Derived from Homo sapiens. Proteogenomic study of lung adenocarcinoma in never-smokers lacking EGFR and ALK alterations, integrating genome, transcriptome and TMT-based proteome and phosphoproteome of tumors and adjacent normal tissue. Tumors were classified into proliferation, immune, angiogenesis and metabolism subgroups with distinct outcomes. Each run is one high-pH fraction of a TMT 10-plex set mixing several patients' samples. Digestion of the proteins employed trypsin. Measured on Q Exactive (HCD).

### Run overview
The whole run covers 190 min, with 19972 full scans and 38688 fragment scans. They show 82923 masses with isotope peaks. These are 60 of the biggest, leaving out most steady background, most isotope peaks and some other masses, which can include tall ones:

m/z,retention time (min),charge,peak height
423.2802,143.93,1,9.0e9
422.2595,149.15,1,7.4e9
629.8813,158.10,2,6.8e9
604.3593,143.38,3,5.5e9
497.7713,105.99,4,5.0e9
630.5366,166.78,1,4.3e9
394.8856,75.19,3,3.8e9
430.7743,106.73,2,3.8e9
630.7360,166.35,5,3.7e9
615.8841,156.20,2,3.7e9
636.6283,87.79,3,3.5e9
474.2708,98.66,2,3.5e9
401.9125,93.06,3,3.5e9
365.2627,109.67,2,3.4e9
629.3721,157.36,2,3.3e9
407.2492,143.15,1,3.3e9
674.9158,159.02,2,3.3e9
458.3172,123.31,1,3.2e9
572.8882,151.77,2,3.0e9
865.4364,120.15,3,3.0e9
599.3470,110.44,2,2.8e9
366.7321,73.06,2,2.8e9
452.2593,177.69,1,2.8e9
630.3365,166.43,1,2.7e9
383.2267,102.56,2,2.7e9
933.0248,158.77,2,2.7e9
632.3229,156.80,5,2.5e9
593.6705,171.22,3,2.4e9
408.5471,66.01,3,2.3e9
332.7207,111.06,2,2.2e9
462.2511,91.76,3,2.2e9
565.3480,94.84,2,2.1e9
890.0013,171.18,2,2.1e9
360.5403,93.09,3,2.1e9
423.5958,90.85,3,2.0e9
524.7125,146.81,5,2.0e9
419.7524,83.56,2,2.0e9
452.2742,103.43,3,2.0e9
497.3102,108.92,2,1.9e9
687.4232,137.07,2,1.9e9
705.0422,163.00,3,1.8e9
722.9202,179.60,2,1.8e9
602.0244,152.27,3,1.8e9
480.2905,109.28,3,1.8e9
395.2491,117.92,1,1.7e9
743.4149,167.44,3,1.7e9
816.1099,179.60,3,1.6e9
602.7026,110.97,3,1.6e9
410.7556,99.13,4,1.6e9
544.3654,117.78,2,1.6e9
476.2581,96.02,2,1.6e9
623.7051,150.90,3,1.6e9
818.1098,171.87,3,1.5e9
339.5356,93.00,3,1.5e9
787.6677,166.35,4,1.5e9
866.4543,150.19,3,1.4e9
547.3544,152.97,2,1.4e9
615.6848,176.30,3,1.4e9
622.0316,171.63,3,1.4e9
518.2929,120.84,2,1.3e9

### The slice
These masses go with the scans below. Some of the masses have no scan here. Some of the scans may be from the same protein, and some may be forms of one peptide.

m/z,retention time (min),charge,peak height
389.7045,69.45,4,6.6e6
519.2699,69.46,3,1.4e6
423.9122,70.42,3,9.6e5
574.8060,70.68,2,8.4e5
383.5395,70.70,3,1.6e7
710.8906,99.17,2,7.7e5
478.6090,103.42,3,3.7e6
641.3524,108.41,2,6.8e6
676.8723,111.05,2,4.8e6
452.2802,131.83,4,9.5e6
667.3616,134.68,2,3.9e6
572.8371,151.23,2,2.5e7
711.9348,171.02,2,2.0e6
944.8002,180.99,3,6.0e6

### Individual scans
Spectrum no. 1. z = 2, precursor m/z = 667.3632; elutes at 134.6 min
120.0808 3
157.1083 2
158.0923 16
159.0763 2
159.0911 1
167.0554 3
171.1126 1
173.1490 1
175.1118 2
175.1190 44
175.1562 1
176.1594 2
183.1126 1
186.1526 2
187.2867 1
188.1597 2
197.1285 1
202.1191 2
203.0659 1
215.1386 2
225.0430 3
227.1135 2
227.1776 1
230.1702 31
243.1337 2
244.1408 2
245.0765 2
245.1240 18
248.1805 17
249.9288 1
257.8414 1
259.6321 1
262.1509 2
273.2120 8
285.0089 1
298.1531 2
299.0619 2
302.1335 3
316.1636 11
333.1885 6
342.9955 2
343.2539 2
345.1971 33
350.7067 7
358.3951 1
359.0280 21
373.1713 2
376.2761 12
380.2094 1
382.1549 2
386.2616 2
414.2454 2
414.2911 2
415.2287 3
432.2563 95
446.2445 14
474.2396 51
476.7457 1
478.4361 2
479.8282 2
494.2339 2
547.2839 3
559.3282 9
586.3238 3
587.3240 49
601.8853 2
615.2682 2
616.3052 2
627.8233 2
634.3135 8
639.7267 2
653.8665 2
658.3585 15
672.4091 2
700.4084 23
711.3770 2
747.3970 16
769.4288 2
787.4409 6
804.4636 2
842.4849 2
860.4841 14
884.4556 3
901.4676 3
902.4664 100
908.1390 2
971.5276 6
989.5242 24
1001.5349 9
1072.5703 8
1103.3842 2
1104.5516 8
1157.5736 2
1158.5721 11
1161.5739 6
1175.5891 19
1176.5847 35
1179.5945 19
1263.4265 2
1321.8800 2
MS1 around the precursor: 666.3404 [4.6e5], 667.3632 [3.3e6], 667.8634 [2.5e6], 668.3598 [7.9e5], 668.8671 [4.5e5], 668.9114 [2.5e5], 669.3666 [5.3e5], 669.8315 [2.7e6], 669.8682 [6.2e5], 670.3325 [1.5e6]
Putative peptide: [TMT6plex]-DEILSDVASR
Probability: 99%
Competing matches: none in contention
From: Cysteine protease ATG4B (ATG4B, Q9Y4P1)
Fragment ions:
y1-H2O 157.1083
y1-NH3 158.0923
internal AS 159.0763
internal VA 171.1126
y1 175.1190
internal SD 203.0659
internal EI-CO 215.1386
internal IL 227.1776
cleaved tag 230.1702
internal EI 243.1337
y2-H2O 244.1408
y2-NH3 245.1240
y2 262.1509
internal SDV 302.1335
y3-NH3 316.1636
y3 333.1885
b1 345.1971
internal SDVA 373.1713
y4-H2O 414.2454
y4-NH3 415.2287
y4 432.2563
a2 446.2445
b2 474.2396
y5 547.2839
a3 559.3282
b3 587.3240
y6-H2O 616.3052
y6 634.3135
parent-H2O++ 658.3585
a4 672.4091
b4 700.4084
y7 747.3970
b5-H2O 769.4288
b5 787.4409
y8 860.4841
b6-H2O 884.4556
b6 902.4664
y9 989.5242
b7 1001.5349
b8 1072.5703

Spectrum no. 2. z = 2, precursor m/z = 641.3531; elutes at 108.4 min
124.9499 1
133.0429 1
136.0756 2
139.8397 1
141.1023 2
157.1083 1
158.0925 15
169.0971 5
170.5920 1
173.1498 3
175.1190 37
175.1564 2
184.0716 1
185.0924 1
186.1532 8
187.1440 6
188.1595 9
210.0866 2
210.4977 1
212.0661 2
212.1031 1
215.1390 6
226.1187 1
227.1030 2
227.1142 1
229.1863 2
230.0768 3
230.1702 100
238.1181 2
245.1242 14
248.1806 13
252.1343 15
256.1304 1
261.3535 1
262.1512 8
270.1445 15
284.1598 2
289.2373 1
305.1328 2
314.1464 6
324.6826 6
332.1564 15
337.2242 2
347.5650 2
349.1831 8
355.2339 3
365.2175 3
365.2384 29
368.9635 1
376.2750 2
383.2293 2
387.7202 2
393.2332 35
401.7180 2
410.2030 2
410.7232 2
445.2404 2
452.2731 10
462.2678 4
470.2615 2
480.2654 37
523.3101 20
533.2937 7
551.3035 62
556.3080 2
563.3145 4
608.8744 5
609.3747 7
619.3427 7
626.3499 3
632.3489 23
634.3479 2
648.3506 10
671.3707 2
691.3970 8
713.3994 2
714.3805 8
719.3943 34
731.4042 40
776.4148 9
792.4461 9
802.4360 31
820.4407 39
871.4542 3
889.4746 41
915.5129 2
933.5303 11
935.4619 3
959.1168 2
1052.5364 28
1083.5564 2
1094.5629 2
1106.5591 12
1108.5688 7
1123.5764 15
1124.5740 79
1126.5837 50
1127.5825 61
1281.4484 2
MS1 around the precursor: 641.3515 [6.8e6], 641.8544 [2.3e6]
Putative peptide: [TMT6plex]-YSAPATLSSR
Probability: 99%
Competing matches: none in contention
From: PDZ and LIM domain protein 2 (PDLIM2, Q96JY6)
Fragment ions:
immonium Y 136.0756
internal AP-CO 141.1023
y1-H2O 157.1083
y1-NH3 158.0925
internal AP 169.0971
y1 175.1190
internal TL-CO 187.1440
internal TL 215.1390
cleaved tag 230.1702
internal SAP-H2O 238.1181
y2-NH3 245.1242
internal PAT-H2O 252.1343
internal SAP 256.1304
y2 262.1512
internal PAT 270.1445
y3-NH3 332.1564
y3 349.1831
a1 365.2384
internal PATL 383.2293
b1 393.2332
y9++ 445.2404
a2 452.2731
y4 462.2678
internal PATLS 470.2615
b2 480.2654
a3 523.3101
b3-H2O 533.2937
b3 551.3035
y5 563.3145
parent-H2O++ 632.3489
y6 634.3479
b4 648.3506
a5 691.3970
y7-H2O 713.3994
y7-NH3 714.3805
b5 719.3943
y7 731.4042
a6 792.4461
y8 802.4360
b6 820.4407
y9 889.4746
b7-H2O 915.5129
b7 933.5303

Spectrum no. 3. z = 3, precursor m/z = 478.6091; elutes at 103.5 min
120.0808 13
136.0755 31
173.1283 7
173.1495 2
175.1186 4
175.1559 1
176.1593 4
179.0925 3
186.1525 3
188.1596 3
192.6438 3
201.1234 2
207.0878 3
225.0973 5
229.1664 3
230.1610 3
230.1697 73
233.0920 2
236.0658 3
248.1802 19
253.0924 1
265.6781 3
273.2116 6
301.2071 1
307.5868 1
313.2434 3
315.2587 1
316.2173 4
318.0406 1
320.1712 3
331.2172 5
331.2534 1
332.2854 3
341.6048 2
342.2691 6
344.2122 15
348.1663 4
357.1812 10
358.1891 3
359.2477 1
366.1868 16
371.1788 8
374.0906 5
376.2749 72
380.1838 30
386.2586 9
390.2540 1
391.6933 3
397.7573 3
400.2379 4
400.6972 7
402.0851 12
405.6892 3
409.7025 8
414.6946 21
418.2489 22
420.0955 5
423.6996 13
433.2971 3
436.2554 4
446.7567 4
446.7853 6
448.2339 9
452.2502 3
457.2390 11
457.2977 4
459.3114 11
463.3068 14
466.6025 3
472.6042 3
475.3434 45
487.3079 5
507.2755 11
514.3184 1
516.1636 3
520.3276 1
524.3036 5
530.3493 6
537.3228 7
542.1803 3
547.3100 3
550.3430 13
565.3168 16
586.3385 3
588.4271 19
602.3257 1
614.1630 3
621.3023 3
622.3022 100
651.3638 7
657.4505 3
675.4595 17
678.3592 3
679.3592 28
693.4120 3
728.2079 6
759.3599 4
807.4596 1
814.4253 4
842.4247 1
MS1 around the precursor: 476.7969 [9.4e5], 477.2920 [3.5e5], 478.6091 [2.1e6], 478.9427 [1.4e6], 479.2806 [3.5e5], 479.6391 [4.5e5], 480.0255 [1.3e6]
Putative peptide: [TMT6plex]-NYDHSLVK[TMT6plex]
Probability: 99%
Competing matches: none in contention
From: 2-5A-dependent ribonuclease (RNASEL, Q05823)
Fragment ions:
immonium Y 136.0755
internal SL-CO 173.1283
internal SL 201.1234
internal HS-H2O 207.0878
internal HS 225.0973
cleaved tag 230.1697
internal DH 253.0924
a1 316.2173
b1 344.2122
y1-NH3 359.2477
b4-H2O++ 371.1788
y1 376.2749
b4++ 380.1838
y5-H2O++ 397.7573
b5-H2O++ 414.6946
b5++ 423.6996
parent-H2O+++ 472.6042
y2 475.3434
b2 507.2755
y3 588.4271
b3 622.3022
y4-H2O 657.4505
y4 675.4595
b4 759.3599

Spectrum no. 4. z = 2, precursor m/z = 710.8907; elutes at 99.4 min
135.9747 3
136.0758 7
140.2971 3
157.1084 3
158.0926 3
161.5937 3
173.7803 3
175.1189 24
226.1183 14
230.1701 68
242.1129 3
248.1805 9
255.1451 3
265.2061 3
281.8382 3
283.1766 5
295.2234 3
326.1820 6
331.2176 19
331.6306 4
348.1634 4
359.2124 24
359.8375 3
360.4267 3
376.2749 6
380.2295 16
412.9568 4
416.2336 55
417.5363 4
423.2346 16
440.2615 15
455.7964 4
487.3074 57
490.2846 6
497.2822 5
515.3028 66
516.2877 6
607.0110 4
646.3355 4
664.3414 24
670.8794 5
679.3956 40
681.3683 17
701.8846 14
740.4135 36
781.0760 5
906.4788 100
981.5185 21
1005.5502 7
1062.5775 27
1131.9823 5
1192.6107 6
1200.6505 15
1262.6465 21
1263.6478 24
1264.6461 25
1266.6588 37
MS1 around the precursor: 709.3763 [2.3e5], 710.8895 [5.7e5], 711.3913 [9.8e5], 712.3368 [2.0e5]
Putative peptide: [TMT6plex]-EGVPQPSGPPAR
Probability: 99%
Competing matches: none in contention
From: DNA excision repair protein ERCC-1 (ERCC1, P07992)
Fragment ions:
y1-H2O 157.1084
y1-NH3 158.0926
y1 175.1189
internal PQ 226.1183
cleaved tag 230.1701
internal PSG 242.1129
y3-NH3 326.1820
a1 331.2176
b1 359.2124
b2 416.2336
y4-NH3 423.2346
y4 440.2615
a3 487.3074
y5 497.2822
b3 515.3028
y7-NH3 664.3414
y7 681.3683
parent-H2O++ 701.8846
b5 740.4135
y9 906.4788
b8 981.5185
y10 1005.5502
y11 1062.5775

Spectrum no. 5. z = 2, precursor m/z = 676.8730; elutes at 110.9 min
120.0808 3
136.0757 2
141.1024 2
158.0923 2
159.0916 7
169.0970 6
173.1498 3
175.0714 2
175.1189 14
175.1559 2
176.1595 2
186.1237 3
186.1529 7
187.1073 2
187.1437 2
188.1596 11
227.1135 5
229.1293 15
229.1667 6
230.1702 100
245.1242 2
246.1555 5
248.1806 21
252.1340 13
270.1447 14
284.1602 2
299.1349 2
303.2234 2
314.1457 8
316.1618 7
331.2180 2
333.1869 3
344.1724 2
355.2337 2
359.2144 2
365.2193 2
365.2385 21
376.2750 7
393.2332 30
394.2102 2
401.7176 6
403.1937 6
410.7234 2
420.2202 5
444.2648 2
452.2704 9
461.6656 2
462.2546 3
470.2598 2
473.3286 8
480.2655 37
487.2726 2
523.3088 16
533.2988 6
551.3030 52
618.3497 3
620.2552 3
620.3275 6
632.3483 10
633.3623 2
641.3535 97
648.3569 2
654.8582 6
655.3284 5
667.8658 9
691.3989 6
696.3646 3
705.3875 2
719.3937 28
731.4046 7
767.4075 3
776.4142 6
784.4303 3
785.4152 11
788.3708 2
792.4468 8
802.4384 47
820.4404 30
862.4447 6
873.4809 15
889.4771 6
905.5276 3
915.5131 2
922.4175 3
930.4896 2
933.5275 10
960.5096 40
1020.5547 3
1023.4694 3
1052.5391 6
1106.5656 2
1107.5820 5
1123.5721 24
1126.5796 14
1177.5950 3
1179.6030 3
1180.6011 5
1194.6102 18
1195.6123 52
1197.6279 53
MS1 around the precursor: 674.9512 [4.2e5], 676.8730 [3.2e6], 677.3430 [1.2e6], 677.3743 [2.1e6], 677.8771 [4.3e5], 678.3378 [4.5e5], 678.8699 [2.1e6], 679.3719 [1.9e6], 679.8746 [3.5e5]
Against scan 2, the neutral mass is about 71.04 Da heavier. The peaks in common include that scan's b1, b2, b3, b4, b5, b6 and b7. Shifted by that mass: that scan's y1 to 246.1555 (y2 here), y2 to 333.1869 (y3 here), y3 to 420.2202 (y4 here), y4 to 533.2988 (y5 here), y6 to 705.3875 (y7 here).
Putative peptide: [TMT6plex]-YSAPATLSSRA
Probability: 99%
Competing matches: none in contention
From: PDZ and LIM domain protein 2 (PDLIM2, Q96JY6)
Fragment ions:
immonium Y 136.0757
internal AP-CO 141.1024
internal AP 169.0970
internal SS 175.0714
y2-NH3 229.1293
cleaved tag 230.1702
y2 246.1555
internal PAT-H2O 252.1340
internal PAT 270.1447
y3-NH3 316.1618
y3 333.1869
a1 365.2385
b1 393.2332
y4-NH3 403.1937
y4 420.2202
a2 452.2704
b2-H2O 462.2546
internal PATLS 470.2598
b2 480.2655
a3 523.3088
y5 533.2988
b3 551.3030
b10++ 632.3483
b4 648.3569
parent-H2O++ 667.8658
a5 691.3989
y7 705.3875
b5 719.3937
y8-H2O 784.4303
y8-NH3 785.4152
a6 792.4468
y8 802.4384
b6 820.4404
y9 873.4809
a7 905.5276
b7-H2O 915.5131
b7 933.5275
y10 960.5096
b8 1020.5547
b9 1107.5820

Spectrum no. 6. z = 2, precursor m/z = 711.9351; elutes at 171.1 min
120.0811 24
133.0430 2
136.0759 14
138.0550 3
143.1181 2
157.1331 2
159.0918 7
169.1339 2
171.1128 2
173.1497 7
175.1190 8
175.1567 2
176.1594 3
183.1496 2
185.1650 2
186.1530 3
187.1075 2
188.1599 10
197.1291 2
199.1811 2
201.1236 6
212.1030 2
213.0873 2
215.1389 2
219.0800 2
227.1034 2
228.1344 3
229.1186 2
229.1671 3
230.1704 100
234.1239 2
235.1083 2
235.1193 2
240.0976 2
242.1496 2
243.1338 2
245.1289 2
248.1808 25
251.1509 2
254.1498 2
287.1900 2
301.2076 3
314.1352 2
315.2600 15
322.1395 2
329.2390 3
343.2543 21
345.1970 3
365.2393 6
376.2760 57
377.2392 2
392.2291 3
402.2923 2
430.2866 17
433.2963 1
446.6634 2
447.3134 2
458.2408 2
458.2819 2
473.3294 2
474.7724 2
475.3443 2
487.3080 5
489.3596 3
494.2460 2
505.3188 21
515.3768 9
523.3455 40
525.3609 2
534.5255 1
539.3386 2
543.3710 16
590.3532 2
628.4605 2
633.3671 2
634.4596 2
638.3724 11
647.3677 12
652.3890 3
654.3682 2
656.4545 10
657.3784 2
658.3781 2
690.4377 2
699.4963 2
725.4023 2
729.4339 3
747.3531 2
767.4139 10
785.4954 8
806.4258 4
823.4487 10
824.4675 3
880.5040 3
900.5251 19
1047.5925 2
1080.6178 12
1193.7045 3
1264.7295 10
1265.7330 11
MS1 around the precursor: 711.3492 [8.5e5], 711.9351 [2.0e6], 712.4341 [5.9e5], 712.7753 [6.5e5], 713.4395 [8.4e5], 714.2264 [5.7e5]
Putative peptide: [TMT6plex]-LSLLEDFK[TMT6plex]
Probability: 99%
Competing matches: none in contention
From: Centrosomal protein of 128 kDa (CEP128, Q6ZU80)
Fragment ions:
immonium F 120.0811
internal SL 201.1236
internal LE-CO 215.1389
cleaved tag 230.1704
internal LE 243.1338
a1 315.2600
b1 343.2543
y1 376.2760
a2 402.2923
b2 430.2866
a3 515.3768
y2 523.3455
b3-H2O 525.3609
b3 543.3710
a4 628.4605
y3 638.3724
b4 656.4545
y4 767.4139
b5 785.4954
y5 880.5040
b6 900.5251
b7 1047.5925
y7 1080.6178

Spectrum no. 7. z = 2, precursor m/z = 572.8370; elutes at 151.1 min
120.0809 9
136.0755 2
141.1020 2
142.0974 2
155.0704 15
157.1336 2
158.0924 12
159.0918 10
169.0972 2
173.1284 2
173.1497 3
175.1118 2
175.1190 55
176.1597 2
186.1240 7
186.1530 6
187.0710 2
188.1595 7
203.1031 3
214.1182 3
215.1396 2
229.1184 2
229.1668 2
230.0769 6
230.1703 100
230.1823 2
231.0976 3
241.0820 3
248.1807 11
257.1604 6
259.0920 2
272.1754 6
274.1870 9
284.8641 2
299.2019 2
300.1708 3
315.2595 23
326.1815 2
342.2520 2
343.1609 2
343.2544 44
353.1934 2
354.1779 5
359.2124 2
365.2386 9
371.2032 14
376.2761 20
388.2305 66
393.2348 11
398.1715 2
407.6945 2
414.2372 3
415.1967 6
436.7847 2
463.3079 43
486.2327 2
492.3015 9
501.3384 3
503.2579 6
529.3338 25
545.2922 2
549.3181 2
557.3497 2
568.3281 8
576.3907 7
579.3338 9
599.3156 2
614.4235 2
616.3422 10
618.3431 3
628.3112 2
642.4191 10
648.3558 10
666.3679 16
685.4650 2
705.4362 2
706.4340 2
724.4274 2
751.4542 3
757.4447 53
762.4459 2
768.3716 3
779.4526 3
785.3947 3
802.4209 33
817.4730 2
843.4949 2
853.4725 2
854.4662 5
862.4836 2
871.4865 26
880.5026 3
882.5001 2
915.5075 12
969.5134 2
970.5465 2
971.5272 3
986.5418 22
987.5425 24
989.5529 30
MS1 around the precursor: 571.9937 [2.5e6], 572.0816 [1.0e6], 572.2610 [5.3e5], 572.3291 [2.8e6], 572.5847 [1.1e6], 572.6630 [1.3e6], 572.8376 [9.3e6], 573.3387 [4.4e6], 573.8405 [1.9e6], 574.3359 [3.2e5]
Putative peptide: [TMT6plex]-IWLDNVR
Probability: 99%
Competing matches: none in contention
From: CD5 antigen-like (CD5L, O43866) (or a close relative)
Fragment ions:
y1-NH3 158.0924
immonium W 159.0918
y1 175.1190
internal NV-CO 186.1240
internal NV 214.1182
internal LD 229.1184
internal DN 230.0769
cleaved tag 230.1703
y2-NH3 257.1604
internal WL-CO 272.1754
y2 274.1870
internal WL 300.1708
a1 315.2595
internal LDN 343.1609
b1 343.2544
y3-NH3 371.2032
y3 388.2305
internal WLD 415.1967
y4-NH3 486.2327
a2 501.3384
y4 503.2579
b2 529.3338
y5-NH3 599.3156
a3 614.4235
y5 616.3422
b3 642.4191
b4 757.4447
y6-NH3 785.3947
y6 802.4209
a5 843.4949
b5-H2O 853.4725
b5-NH3 854.4662
b5 871.4865
Further peaks fit a co-eluting peptide: [TMT6plex]-YVSSLTEEISK[TMT6plex], charge 3, m/z 571.99; its peaks: y1 376.2761, y2 463.3079, b2 492.3015, y3 576.3907, b3 579.3338, b4 666.3679, y4 705.4362, b5 779.4526, b6 880.5026

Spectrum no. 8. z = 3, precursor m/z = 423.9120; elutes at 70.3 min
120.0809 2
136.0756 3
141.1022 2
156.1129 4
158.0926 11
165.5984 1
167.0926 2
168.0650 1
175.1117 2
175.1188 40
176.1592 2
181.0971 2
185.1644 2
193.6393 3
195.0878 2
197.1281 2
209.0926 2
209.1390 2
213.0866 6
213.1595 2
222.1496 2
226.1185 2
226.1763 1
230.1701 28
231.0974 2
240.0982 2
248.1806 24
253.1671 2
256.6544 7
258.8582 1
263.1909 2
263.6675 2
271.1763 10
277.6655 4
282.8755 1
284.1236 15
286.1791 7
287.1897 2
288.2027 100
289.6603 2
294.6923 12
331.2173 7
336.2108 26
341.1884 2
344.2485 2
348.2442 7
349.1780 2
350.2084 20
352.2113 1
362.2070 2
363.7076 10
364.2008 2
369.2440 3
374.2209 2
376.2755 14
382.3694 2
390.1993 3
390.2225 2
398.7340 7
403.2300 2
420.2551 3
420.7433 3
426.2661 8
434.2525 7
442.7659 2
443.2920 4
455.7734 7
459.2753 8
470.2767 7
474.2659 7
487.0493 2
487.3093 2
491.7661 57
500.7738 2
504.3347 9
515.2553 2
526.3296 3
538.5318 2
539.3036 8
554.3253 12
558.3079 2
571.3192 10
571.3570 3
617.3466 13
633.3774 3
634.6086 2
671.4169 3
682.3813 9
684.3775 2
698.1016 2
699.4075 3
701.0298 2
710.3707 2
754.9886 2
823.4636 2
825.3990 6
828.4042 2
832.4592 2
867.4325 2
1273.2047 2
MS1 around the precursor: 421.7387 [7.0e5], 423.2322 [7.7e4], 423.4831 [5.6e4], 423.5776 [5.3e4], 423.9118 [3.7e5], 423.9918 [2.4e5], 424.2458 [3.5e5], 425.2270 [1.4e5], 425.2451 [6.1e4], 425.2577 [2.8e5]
Putative peptide: [TMT6plex]-RGQQPADLR
Probability: 99%
Competing matches: none in contention
From: Autophagy-related protein 2 homolog A (ATG2A, Q2TAZ0)
Fragment ions:
y1-NH3 158.0926
y1 175.1188
b1++ 193.6393
b2++ 222.1496
internal QP 226.1185
cleaved tag 230.1701
y2-NH3 271.1763
b3-NH3++ 277.6655
internal PAD 284.1236
b3++ 286.1791
y2 288.2027
y6-H2O++ 341.1884
b4++ 350.2084
b5-NH3++ 390.2225
b5++ 398.7340
y3 403.2300
b2-NH3 426.2661
b6++ 434.2525
b2 443.2920
y4 474.2659
b7++ 491.7661
b8-H2O++ 539.3036
b3-NH3 554.3253
y5 571.3192
a4 671.4169
b4-NH3 682.3813
b4 699.4075
y8-NH3 867.4325

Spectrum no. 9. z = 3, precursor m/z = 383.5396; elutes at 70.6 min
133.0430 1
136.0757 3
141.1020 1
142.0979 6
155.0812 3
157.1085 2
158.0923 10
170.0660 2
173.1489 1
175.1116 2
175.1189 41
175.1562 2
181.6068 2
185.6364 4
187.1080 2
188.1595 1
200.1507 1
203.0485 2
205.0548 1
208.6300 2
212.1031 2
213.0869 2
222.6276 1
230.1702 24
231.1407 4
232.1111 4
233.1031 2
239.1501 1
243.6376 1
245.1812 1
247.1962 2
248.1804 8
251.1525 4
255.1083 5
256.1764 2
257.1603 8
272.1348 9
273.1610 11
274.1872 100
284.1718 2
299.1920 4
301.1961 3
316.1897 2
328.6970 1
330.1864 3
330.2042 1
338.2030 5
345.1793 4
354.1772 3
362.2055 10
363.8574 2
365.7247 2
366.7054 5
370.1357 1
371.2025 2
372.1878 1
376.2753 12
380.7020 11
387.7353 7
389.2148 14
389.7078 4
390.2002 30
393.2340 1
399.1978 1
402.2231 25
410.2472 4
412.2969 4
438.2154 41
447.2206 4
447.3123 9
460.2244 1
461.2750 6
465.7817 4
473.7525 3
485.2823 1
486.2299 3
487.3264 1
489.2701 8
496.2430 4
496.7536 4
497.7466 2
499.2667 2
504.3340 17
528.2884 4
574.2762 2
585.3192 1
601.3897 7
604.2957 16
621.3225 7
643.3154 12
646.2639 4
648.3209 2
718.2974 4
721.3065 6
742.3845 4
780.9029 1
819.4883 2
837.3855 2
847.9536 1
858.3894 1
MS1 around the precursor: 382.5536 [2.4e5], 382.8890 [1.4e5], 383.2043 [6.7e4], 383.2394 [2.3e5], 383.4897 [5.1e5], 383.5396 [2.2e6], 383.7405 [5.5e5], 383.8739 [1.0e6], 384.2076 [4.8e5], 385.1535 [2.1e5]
Putative peptide: [TMT6plex]-C[Carbamidomethyl]VDRDVR
Probability: 99%
Competing matches: none in contention
From: Cold shock domain-containing protein E1 (CSDE1, O75534)
Fragment ions:
immonium C(cam) 133.0430
y1-H2O 157.1085
y1-NH3 158.0923
y1 175.1189
cleaved tag 230.1702
y2-H2O 256.1764
y2-NH3 257.1603
internal DR 272.1348
y4++ 273.1610
y2 274.1872
a1 362.2055
y3-H2O 371.2025
y3-NH3 372.1878
b4++ 380.7020
y3 389.2148
b1 390.2002
b5++ 438.2154
a2 461.2750
internal VDRD 486.2299
b2 489.2701
y4-NH3 528.2884
b3 604.2957
y5-NH3 643.3154
b4-H2O 742.3845
b5-NH3 858.3894

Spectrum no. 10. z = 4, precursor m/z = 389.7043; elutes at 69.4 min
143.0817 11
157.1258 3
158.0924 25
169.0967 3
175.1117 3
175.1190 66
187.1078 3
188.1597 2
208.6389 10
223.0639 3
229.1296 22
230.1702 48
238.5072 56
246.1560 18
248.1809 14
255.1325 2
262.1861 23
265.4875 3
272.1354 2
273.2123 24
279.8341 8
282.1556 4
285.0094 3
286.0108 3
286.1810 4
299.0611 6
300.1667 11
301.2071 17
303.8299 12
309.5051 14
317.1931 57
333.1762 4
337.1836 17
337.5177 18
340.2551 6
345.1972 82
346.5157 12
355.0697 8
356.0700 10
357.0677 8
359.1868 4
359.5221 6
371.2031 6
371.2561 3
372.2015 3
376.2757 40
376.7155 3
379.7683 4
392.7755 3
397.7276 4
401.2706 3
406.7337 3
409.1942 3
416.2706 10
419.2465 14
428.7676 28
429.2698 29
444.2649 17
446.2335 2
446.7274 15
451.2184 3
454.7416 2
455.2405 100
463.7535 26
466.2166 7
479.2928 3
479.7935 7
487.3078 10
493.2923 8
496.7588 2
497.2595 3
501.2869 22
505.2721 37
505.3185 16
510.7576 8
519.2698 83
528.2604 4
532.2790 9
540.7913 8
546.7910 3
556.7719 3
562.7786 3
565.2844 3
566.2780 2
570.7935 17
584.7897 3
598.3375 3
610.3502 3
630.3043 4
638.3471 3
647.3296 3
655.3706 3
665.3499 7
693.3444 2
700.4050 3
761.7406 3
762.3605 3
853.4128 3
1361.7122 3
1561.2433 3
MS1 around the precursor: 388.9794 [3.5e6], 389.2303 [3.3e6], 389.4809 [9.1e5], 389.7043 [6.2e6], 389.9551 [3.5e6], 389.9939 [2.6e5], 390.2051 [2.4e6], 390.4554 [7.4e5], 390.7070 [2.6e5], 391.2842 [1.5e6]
Putative peptide: [TMT6plex]-DVGHRDQMAAAR
Probability: 99%
Competing matches: none in contention
From: Catenin alpha-1 (CTNNA1, P35221)
Fragment ions:
internal AA 143.0817
y1-NH3 158.0924
y1 175.1190
y2-NH3 229.1296
cleaved tag 230.1702
y2 246.1560
b5+++ 265.4875
internal RD 272.1354
y3-NH3 300.1667
b6+++ 303.8299
y3 317.1931
b1 345.1972
b7+++ 346.5157
y4-NH3 371.2031
b5++ 397.7276
internal HRD 409.1942
a2 416.2706
b2 444.2649
b6-H2O++ 446.2335
b6-NH3++ 446.7274
y8-NH3++ 451.2184
b6++ 455.2405
internal GHRD 466.2166
b3 501.2869
b7-NH3++ 510.7576
y5 519.2698
y9++ 528.2604
y10++ 556.7719
b8++ 584.7897
a4 610.3502
y6-NH3 630.3043
b4 638.3471
y6 647.3296
y7 762.3605

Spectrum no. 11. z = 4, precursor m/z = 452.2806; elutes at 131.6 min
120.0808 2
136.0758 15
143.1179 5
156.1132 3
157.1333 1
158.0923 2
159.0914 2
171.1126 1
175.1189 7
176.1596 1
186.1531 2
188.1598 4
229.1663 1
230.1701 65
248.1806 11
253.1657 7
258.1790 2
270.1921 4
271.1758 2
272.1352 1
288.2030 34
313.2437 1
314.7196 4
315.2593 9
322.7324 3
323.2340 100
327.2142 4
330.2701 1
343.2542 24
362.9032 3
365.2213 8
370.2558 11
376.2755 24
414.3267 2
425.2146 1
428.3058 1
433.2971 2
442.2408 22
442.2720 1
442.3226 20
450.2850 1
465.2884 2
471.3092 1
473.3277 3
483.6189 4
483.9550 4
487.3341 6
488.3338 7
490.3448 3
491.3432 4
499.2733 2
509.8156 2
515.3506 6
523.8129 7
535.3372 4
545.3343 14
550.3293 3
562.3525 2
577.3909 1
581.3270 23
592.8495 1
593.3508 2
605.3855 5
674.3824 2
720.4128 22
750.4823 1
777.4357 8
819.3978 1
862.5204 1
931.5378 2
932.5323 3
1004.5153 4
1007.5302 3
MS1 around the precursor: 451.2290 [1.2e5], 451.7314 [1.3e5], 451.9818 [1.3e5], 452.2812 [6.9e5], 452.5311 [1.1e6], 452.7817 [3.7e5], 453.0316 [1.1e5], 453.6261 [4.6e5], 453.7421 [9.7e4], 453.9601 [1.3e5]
Putative peptide: [TMT6plex]-LVYDGIRDIRK[TMT6plex]
Probability: 99%
Competing matches: none in contention
From: Catenin alpha-1 (CTNNA1, P35221)
Fragment ions:
immonium Y 136.0758
internal GI-CO 143.1179
internal GI 171.1126
cleaved tag 230.1701
y2-NH3++ 258.1790
internal IR 270.1921
internal RD 272.1352
y3-NH3++ 314.7196
a1 315.2593
y3++ 323.2340
internal GIR 327.2142
b1 343.2542
y7+++ 362.9032
y1 376.2755
a2 414.3267
internal DGIR 442.2408
b2 442.3226
y5-NH3++ 450.2850
y2-NH3 515.3506
b7++ 523.8129
y7-NH3++ 535.3372
a3 577.3909
b8++ 581.3270
y8-NH3++ 592.8495
b3 605.3855
y9-NH3++ 674.3824
b4 720.4128
b5 777.4357

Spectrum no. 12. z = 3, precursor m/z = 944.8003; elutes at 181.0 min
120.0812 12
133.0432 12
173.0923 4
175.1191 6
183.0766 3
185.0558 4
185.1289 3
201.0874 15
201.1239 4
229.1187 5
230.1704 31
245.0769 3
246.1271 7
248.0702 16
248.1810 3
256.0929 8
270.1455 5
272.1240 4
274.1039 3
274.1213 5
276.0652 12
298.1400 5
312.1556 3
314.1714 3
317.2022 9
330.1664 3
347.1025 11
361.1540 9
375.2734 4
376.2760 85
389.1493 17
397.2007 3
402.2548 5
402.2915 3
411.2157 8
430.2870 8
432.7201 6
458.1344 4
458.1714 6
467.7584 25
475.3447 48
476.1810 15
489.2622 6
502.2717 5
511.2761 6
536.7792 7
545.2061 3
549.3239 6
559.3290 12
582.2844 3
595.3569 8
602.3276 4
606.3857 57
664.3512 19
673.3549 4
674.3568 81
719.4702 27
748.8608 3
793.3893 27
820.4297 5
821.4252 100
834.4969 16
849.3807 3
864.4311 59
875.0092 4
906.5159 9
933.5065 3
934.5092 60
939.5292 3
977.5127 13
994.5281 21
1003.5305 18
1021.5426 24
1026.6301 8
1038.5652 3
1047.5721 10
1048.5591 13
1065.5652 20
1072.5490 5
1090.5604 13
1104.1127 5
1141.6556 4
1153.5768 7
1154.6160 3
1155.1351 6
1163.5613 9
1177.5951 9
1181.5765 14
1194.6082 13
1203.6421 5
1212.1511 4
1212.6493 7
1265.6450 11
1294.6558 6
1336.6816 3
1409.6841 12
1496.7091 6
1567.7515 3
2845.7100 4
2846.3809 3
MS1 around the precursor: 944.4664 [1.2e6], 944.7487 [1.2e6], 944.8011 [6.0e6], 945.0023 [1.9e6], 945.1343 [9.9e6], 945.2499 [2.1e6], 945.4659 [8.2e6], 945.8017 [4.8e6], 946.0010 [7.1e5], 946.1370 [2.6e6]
Putative peptide: [TMT6plex]-SIEDFISC[Carbamidomethyl]LDSAAEAC[Carbamidomethyl]DIMVK[TMT6plex]
Probability: 99%
Competing matches: none in contention
From: E3 UFM1-protein ligase 1 (UFL1, O94874)
Fragment ions:
immonium F 120.0812
immonium C(cam) 133.0432
internal AE-CO 173.0923
internal AE-H2O 183.0766
internal AE 201.0874
internal IS 201.1239
internal LD 229.1187
cleaved tag 230.1704
internal ED 245.0769
internal C[Carbamidomethyl]L-CO 246.1271
internal SC[Carbamidomethyl] 248.0702
internal DSA-H2O 256.0929
internal AAE 272.1240
internal DSA 274.1039
internal C[Carbamidomethyl]L 274.1213
internal C[Carbamidomethyl]D 276.0652
b1 317.2022
internal AC[Carbamidomethyl]D 347.1025
internal ISC[Carbamidomethyl] 361.1540
y1 376.2760
internal C[Carbamidomethyl]LD 389.1493
a2 402.2915
b2 430.2870
y2 475.3447
internal SC[Carbamidomethyl]LD 476.1810
b3 559.3290
y3 606.3857
b4 674.3568
y4 719.4702
b5 821.4252
y5 834.4969
a6 906.5159
b6 934.5092
y6 994.5281
b7-H2O 1003.5305
b7 1021.5426
y7 1065.5652
a8 1153.5768
b8-H2O 1163.5613
b8 1181.5765
y8 1194.6082
y9 1265.6450
b9 1294.6558
y10 1336.6816
b10 1409.6841
b11 1496.7091
b12 1567.7515

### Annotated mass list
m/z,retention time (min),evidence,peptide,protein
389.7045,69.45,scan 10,[TMT6plex]-DVGHRDQMAAAR,CTNNA1
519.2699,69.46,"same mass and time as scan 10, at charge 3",[TMT6plex]-DVGHRDQMAAAR,CTNNA1
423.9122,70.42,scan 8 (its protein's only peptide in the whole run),[TMT6plex]-RGQQPADLR,ATG2A (rests on one peptide)
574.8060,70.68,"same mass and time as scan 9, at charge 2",[TMT6plex]-C[Carbamidomethyl]VDRDVR,CSDE1
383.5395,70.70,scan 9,[TMT6plex]-C[Carbamidomethyl]VDRDVR,CSDE1
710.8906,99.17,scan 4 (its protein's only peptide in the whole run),[TMT6plex]-EGVPQPSGPPAR,ERCC1 (rests on one peptide)
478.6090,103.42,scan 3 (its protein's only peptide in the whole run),[TMT6plex]-NYDHSLVK[TMT6plex],RNASEL (rests on one peptide)
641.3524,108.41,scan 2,[TMT6plex]-YSAPATLSSR,PDLIM2
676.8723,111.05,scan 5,[TMT6plex]-YSAPATLSSRA,PDLIM2
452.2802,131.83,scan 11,[TMT6plex]-LVYDGIRDIRK[TMT6plex],CTNNA1
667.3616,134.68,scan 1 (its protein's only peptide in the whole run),[TMT6plex]-DEILSDVASR,ATG4B (rests on one peptide)
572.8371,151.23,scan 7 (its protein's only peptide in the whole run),[TMT6plex]-IWLDNVR,CD5L (or a close relative) (rests on one peptide)
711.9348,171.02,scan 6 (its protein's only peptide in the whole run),[TMT6plex]-LSLLEDFK[TMT6plex],CEP128 (rests on one peptide)
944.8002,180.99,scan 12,[TMT6plex]-SIEDFISC[Carbamidomethyl]LDSAAEAC[Carbamidomethyl]DIMVK[TMT6plex],UFL1

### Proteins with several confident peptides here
- Scans 2 and 5: 2 peptides of PDZ and LIM domain protein 2 (PDLIM2, Q96JY6). These scans cover residues 342-352 of its 352 residues.
- Scans 10 and 11: 2 peptides of Catenin alpha-1 (CTNNA1, P35221). These scans cover residues 200-211 and 617-627 of its 906 residues.